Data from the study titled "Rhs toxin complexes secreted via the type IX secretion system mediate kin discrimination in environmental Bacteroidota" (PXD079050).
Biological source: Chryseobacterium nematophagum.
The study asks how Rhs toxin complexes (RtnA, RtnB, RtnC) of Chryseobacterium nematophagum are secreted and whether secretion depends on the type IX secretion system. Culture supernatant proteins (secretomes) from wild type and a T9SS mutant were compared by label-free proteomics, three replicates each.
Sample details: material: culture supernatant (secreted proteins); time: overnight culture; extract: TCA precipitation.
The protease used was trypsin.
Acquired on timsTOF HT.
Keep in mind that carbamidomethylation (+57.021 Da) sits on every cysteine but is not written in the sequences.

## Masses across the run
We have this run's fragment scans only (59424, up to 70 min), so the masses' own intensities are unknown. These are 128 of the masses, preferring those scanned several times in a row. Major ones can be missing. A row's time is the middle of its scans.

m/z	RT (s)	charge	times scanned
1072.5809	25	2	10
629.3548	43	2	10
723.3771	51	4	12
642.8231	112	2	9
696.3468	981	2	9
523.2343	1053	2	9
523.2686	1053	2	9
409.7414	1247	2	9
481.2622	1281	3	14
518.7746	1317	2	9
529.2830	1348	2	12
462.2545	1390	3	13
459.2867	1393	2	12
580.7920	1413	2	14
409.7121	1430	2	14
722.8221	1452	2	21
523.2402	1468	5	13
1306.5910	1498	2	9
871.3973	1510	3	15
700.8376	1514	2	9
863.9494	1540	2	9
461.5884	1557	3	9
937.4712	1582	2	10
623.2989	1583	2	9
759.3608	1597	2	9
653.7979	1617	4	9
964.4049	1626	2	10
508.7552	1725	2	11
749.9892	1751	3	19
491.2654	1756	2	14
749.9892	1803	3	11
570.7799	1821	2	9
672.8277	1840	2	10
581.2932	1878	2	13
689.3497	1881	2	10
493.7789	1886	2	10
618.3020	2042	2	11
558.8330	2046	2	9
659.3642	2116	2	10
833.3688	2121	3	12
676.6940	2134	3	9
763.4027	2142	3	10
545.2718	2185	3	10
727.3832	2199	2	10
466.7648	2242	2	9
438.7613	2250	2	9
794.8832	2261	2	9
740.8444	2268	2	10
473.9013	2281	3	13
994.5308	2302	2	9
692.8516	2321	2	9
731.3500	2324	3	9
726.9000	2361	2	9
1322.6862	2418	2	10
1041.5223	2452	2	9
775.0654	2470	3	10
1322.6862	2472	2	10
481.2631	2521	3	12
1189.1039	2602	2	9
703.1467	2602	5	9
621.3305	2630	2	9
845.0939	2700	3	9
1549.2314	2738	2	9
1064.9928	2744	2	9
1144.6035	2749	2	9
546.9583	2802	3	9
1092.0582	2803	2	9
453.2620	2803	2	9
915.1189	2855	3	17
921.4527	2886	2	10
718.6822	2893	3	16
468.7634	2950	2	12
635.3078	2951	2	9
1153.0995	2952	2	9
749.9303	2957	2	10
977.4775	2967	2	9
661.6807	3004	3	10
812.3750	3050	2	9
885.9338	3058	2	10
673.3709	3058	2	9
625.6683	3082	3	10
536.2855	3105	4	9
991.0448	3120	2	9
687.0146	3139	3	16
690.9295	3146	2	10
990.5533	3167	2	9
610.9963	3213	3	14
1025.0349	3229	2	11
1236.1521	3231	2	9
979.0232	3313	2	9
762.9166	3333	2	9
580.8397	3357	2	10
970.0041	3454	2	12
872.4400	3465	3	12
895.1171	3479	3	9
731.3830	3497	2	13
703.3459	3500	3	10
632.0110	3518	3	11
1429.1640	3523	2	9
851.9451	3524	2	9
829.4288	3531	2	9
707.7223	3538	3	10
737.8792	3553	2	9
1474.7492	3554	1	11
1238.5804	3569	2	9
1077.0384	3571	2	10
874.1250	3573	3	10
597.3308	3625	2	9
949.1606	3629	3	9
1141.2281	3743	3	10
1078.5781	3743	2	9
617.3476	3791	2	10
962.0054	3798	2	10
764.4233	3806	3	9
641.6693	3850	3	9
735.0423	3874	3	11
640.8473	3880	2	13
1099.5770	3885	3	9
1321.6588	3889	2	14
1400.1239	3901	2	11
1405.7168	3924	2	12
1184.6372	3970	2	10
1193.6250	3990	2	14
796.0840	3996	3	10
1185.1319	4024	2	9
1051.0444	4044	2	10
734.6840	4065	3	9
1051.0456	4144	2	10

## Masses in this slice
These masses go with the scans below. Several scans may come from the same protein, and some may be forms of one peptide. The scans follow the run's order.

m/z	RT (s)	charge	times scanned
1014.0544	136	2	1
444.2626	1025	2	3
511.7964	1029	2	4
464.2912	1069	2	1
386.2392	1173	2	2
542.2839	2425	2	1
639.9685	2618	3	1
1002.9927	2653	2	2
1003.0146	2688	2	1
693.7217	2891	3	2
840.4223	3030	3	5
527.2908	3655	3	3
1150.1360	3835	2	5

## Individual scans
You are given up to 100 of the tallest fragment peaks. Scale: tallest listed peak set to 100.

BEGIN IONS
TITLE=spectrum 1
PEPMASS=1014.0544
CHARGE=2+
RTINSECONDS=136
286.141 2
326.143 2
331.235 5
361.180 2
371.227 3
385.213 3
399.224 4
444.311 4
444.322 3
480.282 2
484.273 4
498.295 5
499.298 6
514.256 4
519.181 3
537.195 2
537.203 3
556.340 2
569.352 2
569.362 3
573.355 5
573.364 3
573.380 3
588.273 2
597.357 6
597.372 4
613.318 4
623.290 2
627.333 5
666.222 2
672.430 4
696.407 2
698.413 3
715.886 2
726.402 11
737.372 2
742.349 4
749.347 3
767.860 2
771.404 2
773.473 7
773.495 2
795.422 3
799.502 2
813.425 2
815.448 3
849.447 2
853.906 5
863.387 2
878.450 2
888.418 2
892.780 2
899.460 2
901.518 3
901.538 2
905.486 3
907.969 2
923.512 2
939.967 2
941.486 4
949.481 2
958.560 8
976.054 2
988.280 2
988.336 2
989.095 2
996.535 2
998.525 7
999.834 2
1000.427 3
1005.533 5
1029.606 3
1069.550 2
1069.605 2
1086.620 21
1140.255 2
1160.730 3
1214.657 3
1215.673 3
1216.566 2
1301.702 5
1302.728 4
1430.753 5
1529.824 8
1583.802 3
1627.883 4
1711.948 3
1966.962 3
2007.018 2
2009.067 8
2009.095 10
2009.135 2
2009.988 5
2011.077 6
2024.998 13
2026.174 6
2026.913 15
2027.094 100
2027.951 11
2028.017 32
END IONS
Assignment: IVGEVVESQGAGQTVEILAK [very high, 99%]
From: Asparagine--tRNA ligase (asnS, A0A3M7TF71)
Marked peaks: 286.141 -> VGE internal, 331.235 -> y_3, 399.224 -> b_4, 444.322 -> y_4, 480.282 -> b_5-H2O, 498.295 -> b_5, 556.340 -> y_5-NH3, 573.364 -> y_5, 597.357 -> b_6, 672.430 -> y_6, 698.413 -> a_7, 715.886 -> y_14^2+, 726.402 -> b_7, 773.473 -> y_7, 795.422 -> b_8-H2O, 813.425 -> b_8, 899.460 -> y_18-NH3^2+, 901.538 -> y_8, 907.969 -> y_18^2+, 941.486 -> b_9, 958.560 -> y_9, 998.525 -> b_10, 1005.533 -> parent-NH3^2+, 1029.606 -> y_10, 1069.550 -> b_11, 1069.605 -> y_11-NH3, 1086.620 -> y_11, 1214.657 -> y_12, 1301.702 -> y_13, 1430.753 -> y_14, 1529.824 -> y_15, 1583.802 -> b_16

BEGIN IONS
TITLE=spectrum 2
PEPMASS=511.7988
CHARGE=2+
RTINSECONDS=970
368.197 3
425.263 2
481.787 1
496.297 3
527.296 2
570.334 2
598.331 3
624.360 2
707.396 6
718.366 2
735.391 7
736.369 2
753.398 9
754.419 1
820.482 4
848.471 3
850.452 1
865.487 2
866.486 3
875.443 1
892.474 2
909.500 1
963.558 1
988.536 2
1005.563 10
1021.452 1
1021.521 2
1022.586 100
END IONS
Assignment: LREQAHLR [very high, 99%]
From: Asparagine--tRNA ligase (asnS, A0A3M7TF71)
Marked peaks: 368.197 -> b_6^2+, 425.263 -> y_3, 496.297 -> y_4, 527.296 -> b_4, 570.334 -> a_5, 598.331 -> b_5, 624.360 -> y_5, 707.396 -> a_6, 718.366 -> b_6-NH3, 735.391 -> b_6, 736.369 -> y_6-NH3, 753.398 -> y_6, 820.482 -> a_7, 848.471 -> b_7, 892.474 -> y_7-NH3, 909.500 -> y_7, 1022.586 -> parent

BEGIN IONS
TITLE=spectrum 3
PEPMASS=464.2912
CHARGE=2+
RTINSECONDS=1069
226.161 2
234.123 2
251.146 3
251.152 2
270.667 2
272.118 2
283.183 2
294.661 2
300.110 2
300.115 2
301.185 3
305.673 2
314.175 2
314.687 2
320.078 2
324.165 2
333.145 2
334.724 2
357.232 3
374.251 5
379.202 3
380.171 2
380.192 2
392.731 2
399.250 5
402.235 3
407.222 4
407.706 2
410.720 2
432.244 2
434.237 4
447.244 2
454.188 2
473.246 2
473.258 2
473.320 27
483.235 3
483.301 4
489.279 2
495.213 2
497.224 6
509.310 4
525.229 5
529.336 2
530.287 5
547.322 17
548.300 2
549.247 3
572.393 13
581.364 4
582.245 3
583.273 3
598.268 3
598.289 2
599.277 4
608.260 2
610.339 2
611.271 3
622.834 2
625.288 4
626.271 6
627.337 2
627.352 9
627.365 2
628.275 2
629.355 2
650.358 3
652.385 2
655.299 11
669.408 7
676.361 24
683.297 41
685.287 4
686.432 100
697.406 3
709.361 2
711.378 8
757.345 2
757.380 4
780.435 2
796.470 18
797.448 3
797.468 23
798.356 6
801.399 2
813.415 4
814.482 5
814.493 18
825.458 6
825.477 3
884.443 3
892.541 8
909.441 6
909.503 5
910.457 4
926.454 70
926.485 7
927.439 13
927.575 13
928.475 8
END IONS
Assignment: LQNVVAKR [very high, 99%]
From: Asparagine--tRNA ligase (asnS, A0A3M7TF71)
Marked peaks: 374.251 -> y_3, 473.320 -> y_4, 572.393 -> y_5, 669.408 -> y_6-NH3, 686.432 -> y_6, 797.468 -> y_7-NH3, 814.493 -> y_7, 927.575 -> parent

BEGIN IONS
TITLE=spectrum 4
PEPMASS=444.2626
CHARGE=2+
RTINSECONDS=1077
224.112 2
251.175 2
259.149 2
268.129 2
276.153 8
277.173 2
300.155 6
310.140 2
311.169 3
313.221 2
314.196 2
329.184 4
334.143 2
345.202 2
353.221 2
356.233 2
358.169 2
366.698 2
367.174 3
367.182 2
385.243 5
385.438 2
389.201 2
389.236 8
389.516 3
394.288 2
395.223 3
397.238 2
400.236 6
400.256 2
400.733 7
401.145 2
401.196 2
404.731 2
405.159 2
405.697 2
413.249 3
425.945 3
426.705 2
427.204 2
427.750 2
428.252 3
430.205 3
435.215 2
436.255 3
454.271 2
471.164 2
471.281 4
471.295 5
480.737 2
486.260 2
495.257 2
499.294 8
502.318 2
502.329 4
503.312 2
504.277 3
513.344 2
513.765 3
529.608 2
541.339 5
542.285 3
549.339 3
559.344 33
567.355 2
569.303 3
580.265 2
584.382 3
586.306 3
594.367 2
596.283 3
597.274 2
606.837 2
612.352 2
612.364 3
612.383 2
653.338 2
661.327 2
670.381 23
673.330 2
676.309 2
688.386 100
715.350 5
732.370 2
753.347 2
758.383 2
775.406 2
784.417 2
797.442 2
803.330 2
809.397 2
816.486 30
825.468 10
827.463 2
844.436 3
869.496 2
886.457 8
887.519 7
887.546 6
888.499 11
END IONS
Assignment: AKEGLIEK [very high, 99%]
From: Asparagine--tRNA ligase (asnS, A0A3M7TF71)
Marked peaks: 276.153 -> y_2, 300.155 -> EGL internal, 311.169 -> b_3-H2O, 329.184 -> b_3, 389.236 -> y_3, 400.236 -> y_7-NH3^2+, 428.252 -> KEGL internal, 471.295 -> a_5, 499.294 -> b_5, 502.329 -> y_4, 541.339 -> y_5-H2O, 559.344 -> y_5, 594.367 -> b_6-H2O, 612.364 -> b_6, 670.381 -> y_6-H2O, 688.386 -> y_6, 816.486 -> y_7, 887.519 -> parent

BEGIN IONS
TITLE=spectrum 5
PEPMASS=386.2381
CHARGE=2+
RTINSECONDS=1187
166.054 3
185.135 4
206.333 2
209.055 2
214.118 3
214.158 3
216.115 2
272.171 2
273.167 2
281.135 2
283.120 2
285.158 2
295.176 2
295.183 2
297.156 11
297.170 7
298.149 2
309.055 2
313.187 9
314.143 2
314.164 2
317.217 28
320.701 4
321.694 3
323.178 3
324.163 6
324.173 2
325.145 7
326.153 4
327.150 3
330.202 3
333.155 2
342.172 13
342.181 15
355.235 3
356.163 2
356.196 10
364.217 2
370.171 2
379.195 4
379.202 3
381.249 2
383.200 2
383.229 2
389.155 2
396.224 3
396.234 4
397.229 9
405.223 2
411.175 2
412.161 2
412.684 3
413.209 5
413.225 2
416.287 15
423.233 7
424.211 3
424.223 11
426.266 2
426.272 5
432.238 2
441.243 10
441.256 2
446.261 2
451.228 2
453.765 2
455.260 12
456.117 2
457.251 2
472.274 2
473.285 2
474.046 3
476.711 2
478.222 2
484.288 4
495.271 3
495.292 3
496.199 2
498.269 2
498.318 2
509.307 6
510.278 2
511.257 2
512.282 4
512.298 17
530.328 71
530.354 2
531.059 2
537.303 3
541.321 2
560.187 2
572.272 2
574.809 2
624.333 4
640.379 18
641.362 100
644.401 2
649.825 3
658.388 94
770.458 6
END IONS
Compared with scan 3, this peptide measures about 156.11 Da lighter. Shifted by that mass: that scan's y_4 to 317.217 (y_3 here), y_5 to 416.287 (y_4 here), y_6 to 530.328 (y_5 here), y_7 to 658.388 (y_6 here).
Assignment: LQNVVAK [high, 90%]
From: Asparagine--tRNA ligase (asnS, A0A3M7TF71)
Marked peaks: 214.118 -> NV internal, 214.158 -> a_2, 313.187 -> NVV internal, 317.217 -> y_3, 356.196 -> b_3, 416.287 -> y_4, 441.243 -> QNVV internal, 455.260 -> b_4, 530.328 -> y_5, 537.303 -> b_5-NH3, 641.362 -> y_6-NH3, 658.388 -> y_6

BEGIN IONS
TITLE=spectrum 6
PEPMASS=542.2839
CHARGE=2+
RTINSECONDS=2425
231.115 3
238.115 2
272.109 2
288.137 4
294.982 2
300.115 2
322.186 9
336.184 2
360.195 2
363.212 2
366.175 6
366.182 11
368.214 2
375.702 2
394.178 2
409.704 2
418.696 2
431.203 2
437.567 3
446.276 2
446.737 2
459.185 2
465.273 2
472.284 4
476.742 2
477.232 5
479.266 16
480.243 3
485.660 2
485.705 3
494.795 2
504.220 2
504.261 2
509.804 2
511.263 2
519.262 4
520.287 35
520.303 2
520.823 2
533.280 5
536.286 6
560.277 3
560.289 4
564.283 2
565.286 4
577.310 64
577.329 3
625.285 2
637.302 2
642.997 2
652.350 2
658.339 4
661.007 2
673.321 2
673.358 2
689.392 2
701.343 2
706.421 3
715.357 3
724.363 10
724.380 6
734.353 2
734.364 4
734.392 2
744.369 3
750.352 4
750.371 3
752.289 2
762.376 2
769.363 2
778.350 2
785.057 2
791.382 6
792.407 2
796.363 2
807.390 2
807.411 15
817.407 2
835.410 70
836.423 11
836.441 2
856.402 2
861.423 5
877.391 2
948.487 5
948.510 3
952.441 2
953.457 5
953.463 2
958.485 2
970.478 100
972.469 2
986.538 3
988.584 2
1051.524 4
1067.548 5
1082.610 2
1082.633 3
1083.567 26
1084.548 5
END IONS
Assignment: IYT[Dehydrated]FGPTFR [high, 90%]
From: Asparagine--tRNA ligase (asnS, A0A3M7TF71)
Marked peaks: 322.186 -> y_2, 360.195 -> b_3, 394.178 -> YT[Dehydrated]F internal, 476.742 -> y_8-H2O^2+, 477.232 -> y_8-NH3^2+, 520.287 -> y_4, 533.280 -> parent-H2O^2+, 536.286 -> a_5, 560.277 -> y_5-NH3, 564.283 -> b_5, 577.310 -> y_5, 724.380 -> y_6, 734.392 -> a_7, 744.369 -> b_7-H2O, 762.376 -> b_7, 807.411 -> y_7, 953.457 -> y_8-NH3, 970.478 -> y_8, 1083.567 -> parent

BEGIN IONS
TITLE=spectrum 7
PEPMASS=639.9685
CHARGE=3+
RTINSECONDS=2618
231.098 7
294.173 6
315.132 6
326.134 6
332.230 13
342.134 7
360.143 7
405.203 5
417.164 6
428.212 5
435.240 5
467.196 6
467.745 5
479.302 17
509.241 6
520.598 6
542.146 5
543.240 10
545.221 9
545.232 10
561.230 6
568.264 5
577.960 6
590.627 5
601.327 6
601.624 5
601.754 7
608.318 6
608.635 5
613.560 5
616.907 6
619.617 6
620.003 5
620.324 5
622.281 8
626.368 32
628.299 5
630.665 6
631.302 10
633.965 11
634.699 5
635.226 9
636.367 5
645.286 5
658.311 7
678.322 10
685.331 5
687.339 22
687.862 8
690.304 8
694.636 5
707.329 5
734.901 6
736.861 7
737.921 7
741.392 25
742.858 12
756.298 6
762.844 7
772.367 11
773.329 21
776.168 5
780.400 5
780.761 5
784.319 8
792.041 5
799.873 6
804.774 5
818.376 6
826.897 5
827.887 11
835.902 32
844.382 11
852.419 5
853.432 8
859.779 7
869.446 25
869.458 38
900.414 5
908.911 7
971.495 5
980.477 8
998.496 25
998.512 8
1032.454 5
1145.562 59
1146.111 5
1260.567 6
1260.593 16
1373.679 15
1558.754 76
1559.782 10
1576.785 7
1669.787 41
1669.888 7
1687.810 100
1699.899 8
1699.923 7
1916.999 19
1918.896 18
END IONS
Assignment: TEEGQIDFEQDFFGKK [very high, 99%]
From: Asparagine--tRNA ligase (asnS, A0A3M7TF71)
Marked peaks: 231.098 -> b_2, 315.132 -> EGQ internal, 332.230 -> y_3, 342.134 -> b_3-H2O, 360.143 -> b_3, 417.164 -> b_4, 428.212 -> EGQI internal, 467.196 -> DFFG internal, 479.302 -> y_4, 545.221 -> b_5, 622.281 -> y_10-NH3^2+, 626.368 -> y_5, 633.965 -> parent-H2O^3+, 658.311 -> b_6, 687.339 -> y_11^2+, 741.392 -> y_6, 742.858 -> y_12-NH3^2+, 756.298 -> b_7-NH3, 773.329 -> b_7, 835.902 -> y_14-NH3^2+, 852.419 -> y_7-NH3, 869.446 -> y_7, 900.414 -> y_15-NH3^2+, 908.911 -> y_15^2+, 980.477 -> y_8-H2O, 998.496 -> y_8, 1145.562 -> y_9, 1260.593 -> y_10, 1373.679 -> y_11, 1558.754 -> y_13, 1669.787 -> y_14-H2O, 1687.810 -> y_14

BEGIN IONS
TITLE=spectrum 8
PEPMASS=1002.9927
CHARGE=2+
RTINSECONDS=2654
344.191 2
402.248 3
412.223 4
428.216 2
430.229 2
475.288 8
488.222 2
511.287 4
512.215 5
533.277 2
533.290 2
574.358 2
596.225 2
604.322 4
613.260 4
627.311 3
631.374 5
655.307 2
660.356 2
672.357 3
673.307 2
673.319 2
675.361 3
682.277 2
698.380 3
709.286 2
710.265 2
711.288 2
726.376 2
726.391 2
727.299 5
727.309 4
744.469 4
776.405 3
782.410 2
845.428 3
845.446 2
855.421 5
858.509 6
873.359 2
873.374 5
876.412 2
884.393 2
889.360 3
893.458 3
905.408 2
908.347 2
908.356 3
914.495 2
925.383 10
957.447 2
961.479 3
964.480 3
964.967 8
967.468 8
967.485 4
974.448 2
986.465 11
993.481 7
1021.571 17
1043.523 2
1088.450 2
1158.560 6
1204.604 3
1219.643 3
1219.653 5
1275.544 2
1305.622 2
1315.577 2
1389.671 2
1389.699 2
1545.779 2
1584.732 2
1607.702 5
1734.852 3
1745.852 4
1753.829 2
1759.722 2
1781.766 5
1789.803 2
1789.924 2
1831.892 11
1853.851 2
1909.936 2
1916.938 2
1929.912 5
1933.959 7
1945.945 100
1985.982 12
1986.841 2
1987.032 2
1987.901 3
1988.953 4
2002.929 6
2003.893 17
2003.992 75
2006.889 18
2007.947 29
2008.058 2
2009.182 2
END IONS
Assignment: TNLTVSGQLEGETAAMGLGR [high, 90%]
From: Asparagine--tRNA ligase (asnS, A0A3M7TF71)
Marked peaks: 402.248 -> y_4, 412.223 -> b_4-H2O, 430.229 -> b_4, 511.287 -> b_5-H2O, 533.290 -> y_5, 604.322 -> y_6, 675.361 -> y_7, 776.405 -> y_8, 914.495 -> b_9, 1043.523 -> b_10, 1204.604 -> y_12, 1389.671 -> y_14, 1789.924 -> y_18

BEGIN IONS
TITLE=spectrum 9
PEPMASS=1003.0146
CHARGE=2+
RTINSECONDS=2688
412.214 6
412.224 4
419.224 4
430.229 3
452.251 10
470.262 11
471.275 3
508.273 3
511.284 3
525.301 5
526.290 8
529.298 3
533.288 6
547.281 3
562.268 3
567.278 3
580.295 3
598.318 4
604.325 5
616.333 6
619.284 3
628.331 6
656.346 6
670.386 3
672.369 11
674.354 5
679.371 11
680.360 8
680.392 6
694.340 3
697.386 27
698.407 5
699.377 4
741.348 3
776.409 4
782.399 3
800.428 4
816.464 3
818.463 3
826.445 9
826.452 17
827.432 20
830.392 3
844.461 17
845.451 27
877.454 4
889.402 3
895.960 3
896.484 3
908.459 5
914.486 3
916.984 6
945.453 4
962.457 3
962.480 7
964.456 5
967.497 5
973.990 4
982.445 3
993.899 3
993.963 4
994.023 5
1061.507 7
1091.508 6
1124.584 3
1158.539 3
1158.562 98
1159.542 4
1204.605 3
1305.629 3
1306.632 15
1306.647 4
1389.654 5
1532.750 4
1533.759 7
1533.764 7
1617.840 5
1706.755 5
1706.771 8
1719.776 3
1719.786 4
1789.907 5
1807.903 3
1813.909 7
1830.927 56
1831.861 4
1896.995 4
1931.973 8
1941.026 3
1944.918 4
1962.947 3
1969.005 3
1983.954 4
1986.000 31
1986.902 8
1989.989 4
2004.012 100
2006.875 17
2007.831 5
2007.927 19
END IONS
Same precursor as scan 8. Recurring here: that scan's b_4, b_9, y_5, y_6, y_8, y_12, y_14 and y_18.
Assignment: TNLTVSGQLEGETAAMGLGR [high, 90%]
From: Asparagine--tRNA ligase (asnS, A0A3M7TF71)
Marked peaks: 412.224 -> b_4-H2O, 430.229 -> b_4, 511.284 -> b_5-H2O, 529.298 -> b_5, 533.288 -> y_5, 598.318 -> b_6-H2O, 604.325 -> y_6, 616.333 -> b_6, 776.409 -> y_8, 830.392 -> y_17-NH3^2+, 896.484 -> b_9-H2O, 914.486 -> b_9, 945.453 -> y_10-NH3, 962.480 -> y_10, 1091.508 -> y_11, 1204.605 -> y_12, 1389.654 -> y_14, 1789.907 -> y_18

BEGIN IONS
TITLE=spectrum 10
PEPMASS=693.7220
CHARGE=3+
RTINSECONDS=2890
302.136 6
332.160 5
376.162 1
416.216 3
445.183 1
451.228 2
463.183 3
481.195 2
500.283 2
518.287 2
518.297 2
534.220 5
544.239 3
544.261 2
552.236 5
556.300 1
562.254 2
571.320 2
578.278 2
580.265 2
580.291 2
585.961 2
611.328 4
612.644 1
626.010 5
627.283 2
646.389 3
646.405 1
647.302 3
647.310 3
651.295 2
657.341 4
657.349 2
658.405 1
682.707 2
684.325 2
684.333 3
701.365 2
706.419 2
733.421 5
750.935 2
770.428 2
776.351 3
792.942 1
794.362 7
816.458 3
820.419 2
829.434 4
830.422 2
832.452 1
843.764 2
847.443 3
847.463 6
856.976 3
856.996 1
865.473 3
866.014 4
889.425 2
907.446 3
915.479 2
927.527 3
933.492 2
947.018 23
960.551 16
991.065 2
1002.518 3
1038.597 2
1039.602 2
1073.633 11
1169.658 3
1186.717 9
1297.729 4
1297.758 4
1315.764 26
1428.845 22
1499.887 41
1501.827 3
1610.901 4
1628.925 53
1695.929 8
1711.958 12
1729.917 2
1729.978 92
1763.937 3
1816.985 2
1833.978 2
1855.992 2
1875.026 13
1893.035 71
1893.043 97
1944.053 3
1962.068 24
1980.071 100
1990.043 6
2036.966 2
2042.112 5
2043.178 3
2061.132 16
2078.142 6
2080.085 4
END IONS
Assignment: VSYTEAIEILLNSKENKK [very high, 99%]
From: Asparagine--tRNA ligase (asnS, A0A3M7TF71)
Marked peaks: 302.136 -> TEA internal, 332.160 -> b_3-H2O, 481.195 -> SYTE internal, 500.283 -> y_4-H2O, 518.297 -> y_4, 562.254 -> b_5-H2O, 580.265 -> b_5, 646.389 -> y_5, 651.295 -> b_6, 706.419 -> y_12-NH3^2+, 733.421 -> y_6, 847.463 -> y_7, 856.976 -> y_15-NH3^2+, 947.018 -> y_16^2+, 960.551 -> y_8, 1073.633 -> y_9, 1186.717 -> y_10, 1297.758 -> y_11-H2O, 1315.764 -> y_11, 1428.845 -> y_12, 1499.887 -> y_13, 1610.901 -> y_14-H2O, 1628.925 -> y_14, 1711.958 -> y_15-H2O, 1729.978 -> y_15, 1875.026 -> y_16-H2O, 1893.035 -> y_16, 1962.068 -> y_17-H2O, 1980.071 -> y_17

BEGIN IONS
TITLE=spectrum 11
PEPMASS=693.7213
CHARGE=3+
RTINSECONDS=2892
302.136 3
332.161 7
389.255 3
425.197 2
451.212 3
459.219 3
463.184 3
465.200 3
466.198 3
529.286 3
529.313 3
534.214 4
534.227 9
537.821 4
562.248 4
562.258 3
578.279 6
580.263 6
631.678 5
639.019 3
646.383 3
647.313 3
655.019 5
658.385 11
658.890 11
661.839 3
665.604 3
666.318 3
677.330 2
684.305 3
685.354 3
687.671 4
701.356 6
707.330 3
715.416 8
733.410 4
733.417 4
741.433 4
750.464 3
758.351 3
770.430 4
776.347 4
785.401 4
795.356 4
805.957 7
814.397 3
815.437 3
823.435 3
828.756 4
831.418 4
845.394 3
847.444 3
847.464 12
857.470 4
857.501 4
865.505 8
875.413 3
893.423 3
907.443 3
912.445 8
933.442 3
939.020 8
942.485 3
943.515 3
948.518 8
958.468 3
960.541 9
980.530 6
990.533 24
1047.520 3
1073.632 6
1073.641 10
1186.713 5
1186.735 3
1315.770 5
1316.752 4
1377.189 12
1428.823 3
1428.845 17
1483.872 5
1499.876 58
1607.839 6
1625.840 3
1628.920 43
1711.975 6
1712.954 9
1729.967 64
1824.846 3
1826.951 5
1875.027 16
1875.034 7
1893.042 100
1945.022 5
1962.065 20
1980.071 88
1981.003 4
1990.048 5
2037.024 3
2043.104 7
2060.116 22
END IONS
The same precursor as scan 10 and at about the same time. Shared peaks include scan 10's y_10, y_11, y_12, y_13, y_14, y_15, y_16 and y_17.
Assignment: VSYTEAIEILLNSKENKK [very high, 99%]
From: Asparagine--tRNA ligase (asnS, A0A3M7TF71)
Marked peaks: 302.136 -> TEA internal, 332.161 -> b_3-H2O, 389.255 -> y_3, 451.212 -> b_4, 459.219 -> NSKE internal, 465.200 -> YTEA internal, 562.248 -> b_5-H2O, 580.263 -> b_5, 631.678 -> y_16^3+, 646.383 -> y_5, 658.385 -> y_11^2+, 658.890 -> y_11^2+ 13C, 715.416 -> y_6-H2O, 733.417 -> y_6, 741.433 -> y_13-H2O^2+, 805.957 -> y_14-H2O^2+, 847.464 -> y_7, 865.505 -> y_15^2+, 875.413 -> b_8-H2O, 893.423 -> b_8, 943.515 -> y_8-NH3, 960.541 -> y_8, 990.533 -> y_17^2+, 1073.632 -> y_9, 1186.713 -> y_10, 1315.770 -> y_11, 1428.845 -> y_12, 1499.876 -> y_13, 1628.920 -> y_14, 1711.975 -> y_15-H2O, 1712.954 -> y_15-NH3, 1729.967 -> y_15, 1875.027 -> y_16-H2O, 1893.042 -> y_16, 1962.065 -> y_17-H2O, 1980.071 -> y_17

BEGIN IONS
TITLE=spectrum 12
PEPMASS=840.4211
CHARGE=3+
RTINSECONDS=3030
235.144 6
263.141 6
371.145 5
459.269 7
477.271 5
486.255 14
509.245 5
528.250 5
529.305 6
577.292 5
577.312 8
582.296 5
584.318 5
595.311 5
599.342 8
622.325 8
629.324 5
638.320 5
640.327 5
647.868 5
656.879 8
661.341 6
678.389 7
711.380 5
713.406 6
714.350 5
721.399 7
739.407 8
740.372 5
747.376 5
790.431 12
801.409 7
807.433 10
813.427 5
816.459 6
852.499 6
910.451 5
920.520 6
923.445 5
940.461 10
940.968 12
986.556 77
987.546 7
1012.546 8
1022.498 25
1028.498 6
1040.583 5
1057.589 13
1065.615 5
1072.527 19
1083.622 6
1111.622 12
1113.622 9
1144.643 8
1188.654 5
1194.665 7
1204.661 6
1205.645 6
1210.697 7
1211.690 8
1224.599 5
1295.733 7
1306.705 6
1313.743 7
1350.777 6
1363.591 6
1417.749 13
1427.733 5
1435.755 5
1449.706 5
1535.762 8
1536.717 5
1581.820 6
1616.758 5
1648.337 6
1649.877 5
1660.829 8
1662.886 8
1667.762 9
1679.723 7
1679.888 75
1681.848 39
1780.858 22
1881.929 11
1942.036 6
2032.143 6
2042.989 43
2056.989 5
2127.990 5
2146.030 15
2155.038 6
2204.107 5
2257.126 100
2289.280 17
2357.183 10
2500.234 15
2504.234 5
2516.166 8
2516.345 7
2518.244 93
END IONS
Assignment: YVITYVLDNCKDDLEFLDKR [high, 90%]
From: Asparagine--tRNA ligase (asnS, A0A3M7TF71)
Marked peaks: 235.144 -> a_2, 263.141 -> b_2, 459.269 -> b_4-H2O, 477.271 -> b_4, 622.325 -> b_5-H2O, 640.327 -> b_5, 678.389 -> y_5, 721.399 -> b_6-H2O, 739.407 -> b_6, 807.433 -> y_6, 852.499 -> b_7, 920.520 -> y_7, 940.461 -> y_15^2+, 940.968 -> y_15^2+ 13C, 1072.527 -> y_17^2+, 1667.762 -> y_13, 1780.858 -> y_14, 2042.989 -> y_16, 2257.126 -> y_18

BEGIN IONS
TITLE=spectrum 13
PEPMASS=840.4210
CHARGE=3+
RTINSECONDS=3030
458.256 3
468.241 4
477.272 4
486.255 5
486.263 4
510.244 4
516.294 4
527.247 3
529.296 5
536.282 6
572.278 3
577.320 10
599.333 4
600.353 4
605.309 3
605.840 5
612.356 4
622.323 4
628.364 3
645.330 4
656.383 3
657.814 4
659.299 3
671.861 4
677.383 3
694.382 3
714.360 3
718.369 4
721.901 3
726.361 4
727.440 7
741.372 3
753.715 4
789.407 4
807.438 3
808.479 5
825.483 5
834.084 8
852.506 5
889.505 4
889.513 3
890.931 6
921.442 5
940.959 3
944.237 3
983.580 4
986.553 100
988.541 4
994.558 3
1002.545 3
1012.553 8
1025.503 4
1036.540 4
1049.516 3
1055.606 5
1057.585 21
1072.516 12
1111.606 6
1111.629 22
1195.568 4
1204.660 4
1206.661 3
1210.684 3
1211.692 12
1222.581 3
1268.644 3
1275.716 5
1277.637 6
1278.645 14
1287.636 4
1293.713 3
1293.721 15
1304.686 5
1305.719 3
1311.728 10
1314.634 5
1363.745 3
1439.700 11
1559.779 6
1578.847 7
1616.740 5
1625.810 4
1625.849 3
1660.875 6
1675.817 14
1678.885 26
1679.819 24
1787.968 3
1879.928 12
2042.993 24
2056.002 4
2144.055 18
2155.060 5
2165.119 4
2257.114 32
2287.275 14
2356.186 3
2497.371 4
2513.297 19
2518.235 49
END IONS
Same precursor as scan 12 and at about the same time. Shared peaks include scan 12's b_4, y_6, y_16, y_17^2+ and y_18.
Assignment: YVITYVLDNCKDDLEFLDKR [high, 90%]
From: Asparagine--tRNA ligase (asnS, A0A3M7TF71)
Marked peaks: 477.272 -> b_4, 622.323 -> b_5-H2O, 807.438 -> y_6, 890.931 -> y_14^2+, 921.442 -> b_15^2+, 1072.516 -> y_17^2+, 1879.928 -> y_15, 2042.993 -> y_16, 2144.055 -> y_17, 2257.114 -> y_18, 2356.186 -> y_19

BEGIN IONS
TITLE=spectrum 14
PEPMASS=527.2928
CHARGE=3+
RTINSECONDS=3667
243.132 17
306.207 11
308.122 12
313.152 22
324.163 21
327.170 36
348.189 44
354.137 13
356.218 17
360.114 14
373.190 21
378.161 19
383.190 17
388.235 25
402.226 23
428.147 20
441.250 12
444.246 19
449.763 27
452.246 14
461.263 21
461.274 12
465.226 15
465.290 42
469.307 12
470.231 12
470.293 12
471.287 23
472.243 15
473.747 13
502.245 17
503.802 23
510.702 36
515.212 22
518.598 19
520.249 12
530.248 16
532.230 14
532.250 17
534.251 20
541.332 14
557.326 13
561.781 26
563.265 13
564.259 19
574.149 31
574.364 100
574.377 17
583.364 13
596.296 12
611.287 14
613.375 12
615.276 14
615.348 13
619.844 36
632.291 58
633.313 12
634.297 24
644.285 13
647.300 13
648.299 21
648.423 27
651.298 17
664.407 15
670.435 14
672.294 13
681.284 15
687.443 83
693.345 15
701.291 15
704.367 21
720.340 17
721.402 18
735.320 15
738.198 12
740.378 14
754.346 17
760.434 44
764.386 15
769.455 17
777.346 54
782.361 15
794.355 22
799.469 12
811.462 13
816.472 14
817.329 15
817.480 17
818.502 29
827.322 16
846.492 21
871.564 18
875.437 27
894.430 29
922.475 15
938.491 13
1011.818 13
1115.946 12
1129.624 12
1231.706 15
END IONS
Compared with scan 10, this peptide measures about 499.29 Da lighter. Recurring here: scan 10's b_6. Shifted by that mass: scan 10's y_8 to 461.274 (y_4 here), y_10 to 687.443 (y_6 here).
Assignment: VSYTEAIEILLNSK [high, 90%]
From: Asparagine--tRNA ligase (asnS, A0A3M7TF71)
Marked peaks: 348.189 -> y_3, 444.246 -> y_4-NH3, 461.274 -> y_4, 465.290 -> y_8^2+, 557.326 -> y_5-NH3, 574.364 -> y_5, 651.298 -> b_6, 687.443 -> y_6, 764.386 -> b_7, 799.469 -> y_7-NH3

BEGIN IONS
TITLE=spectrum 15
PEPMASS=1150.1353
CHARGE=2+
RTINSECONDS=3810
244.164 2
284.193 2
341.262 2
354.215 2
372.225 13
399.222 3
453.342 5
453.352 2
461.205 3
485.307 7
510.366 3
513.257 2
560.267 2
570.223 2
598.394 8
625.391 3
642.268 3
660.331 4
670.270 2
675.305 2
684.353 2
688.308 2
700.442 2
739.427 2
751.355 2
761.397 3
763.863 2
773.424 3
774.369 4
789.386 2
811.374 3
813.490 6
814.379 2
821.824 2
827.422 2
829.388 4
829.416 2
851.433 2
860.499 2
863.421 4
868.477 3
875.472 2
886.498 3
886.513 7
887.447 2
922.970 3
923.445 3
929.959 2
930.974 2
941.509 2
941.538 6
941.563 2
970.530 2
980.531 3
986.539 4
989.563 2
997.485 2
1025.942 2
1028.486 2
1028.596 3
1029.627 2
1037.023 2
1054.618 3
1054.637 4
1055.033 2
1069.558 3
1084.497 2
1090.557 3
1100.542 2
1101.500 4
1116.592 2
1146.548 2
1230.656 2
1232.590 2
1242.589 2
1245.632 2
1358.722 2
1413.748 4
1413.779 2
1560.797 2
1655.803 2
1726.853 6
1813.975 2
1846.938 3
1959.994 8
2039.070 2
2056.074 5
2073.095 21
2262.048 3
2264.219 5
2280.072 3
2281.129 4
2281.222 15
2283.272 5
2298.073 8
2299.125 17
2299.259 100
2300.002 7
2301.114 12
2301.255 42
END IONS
Assignment: IIILGDNFTEELQNTILQPK [very high, 99%]
From: Asparagine--tRNA ligase (asnS, A0A3M7TF71)
Marked peaks: 244.164 -> y_2, 354.215 -> y_3-H2O, 372.225 -> y_3, 399.222 -> ILGD internal, 453.342 -> b_4, 485.307 -> y_4, 510.366 -> b_5, 598.394 -> y_5, 625.391 -> b_6, 739.427 -> b_7, 813.490 -> y_7, 829.416 -> y_14-NH3^2+, 868.477 -> b_8-H2O, 886.498 -> b_8, 941.538 -> y_8, 970.530 -> b_9-NH3, 1054.618 -> y_9, 1116.592 -> b_10, 1245.632 -> b_11, 1358.722 -> b_12, 1413.748 -> y_12, 1560.797 -> y_13, 1846.938 -> y_16, 1959.994 -> y_17, 2039.070 -> b_18-NH3, 2056.074 -> b_18, 2073.095 -> y_18, 2299.259 -> parent

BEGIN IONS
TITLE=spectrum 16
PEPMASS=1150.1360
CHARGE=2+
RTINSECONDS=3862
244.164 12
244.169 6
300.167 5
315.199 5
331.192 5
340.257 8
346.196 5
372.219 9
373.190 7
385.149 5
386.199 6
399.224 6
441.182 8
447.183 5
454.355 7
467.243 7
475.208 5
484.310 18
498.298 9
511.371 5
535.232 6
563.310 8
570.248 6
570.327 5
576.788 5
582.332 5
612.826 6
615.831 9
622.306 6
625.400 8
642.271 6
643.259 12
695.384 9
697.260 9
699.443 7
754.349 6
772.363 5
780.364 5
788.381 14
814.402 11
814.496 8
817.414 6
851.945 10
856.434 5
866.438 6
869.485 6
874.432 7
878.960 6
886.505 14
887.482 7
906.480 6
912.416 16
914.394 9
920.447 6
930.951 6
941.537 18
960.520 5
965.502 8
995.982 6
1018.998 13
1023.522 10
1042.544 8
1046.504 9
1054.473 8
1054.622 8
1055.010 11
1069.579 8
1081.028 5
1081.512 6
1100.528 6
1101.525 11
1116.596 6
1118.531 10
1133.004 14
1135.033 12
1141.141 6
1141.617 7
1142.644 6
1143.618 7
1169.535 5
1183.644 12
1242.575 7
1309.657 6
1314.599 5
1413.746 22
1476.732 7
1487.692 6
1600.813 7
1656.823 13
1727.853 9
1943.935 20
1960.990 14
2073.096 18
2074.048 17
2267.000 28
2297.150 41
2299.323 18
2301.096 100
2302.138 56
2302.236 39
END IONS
The same precursor as scan 15. Shared peaks include scan 15's b_8, b_10, y_2, y_3, y_8, y_9, y_12 and y_18.
Assignment: IIILGDNFTEELQNTILQPK [high, 90%]
From: Asparagine--tRNA ligase (asnS, A0A3M7TF71)
Marked peaks: 244.164 -> y_2, 340.257 -> b_3, 372.219 -> y_3, 625.400 -> b_6, 699.443 -> y_6, 869.485 -> b_8-NH3, 886.505 -> b_8, 941.537 -> y_8, 1054.622 -> y_9, 1116.596 -> b_10, 1141.141 -> parent-H2O^2+, 1141.617 -> parent-NH3^2+, 1413.746 -> y_12, 1600.813 -> b_14, 2073.096 -> y_18

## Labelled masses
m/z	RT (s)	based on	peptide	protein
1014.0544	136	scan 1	IVGEVVESQGAGQTVEILAK	asnS
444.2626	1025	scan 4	AKEGLIEK	asnS
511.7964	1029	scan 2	LREQAHLR	asnS
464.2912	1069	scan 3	LQNVVAKR	asnS
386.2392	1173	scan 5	LQNVVAK	asnS
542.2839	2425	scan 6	IYT[Dehydrated]FGPTFR	asnS
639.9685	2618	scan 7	TEEGQIDFEQDFFGKK	asnS
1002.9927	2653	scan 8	TNLTVSGQLEGETAAMGLGR	asnS
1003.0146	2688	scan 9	TNLTVSGQLEGETAAMGLGR	asnS
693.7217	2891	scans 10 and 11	VSYTEAIEILLNSKENKK	asnS
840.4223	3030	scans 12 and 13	YVITYVLDNCKDDLEFLDKR	asnS
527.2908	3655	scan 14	VSYTEAIEILLNSK	asnS
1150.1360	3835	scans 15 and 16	IIILGDNFTEELQNTILQPK	asnS

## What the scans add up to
- Scans 1, 2, 3, 4, 5, 6, 7, 8, 9, 10, 11, 12, 13, 14, 15 and 16: 12 peptides of Asparagine--tRNA ligase (asnS, A0A3M7TF71). These scans cover residues 72-91, 93-112, 119-126, 188-232, 270-289, 303-318 and 322-339 of its 482 residues.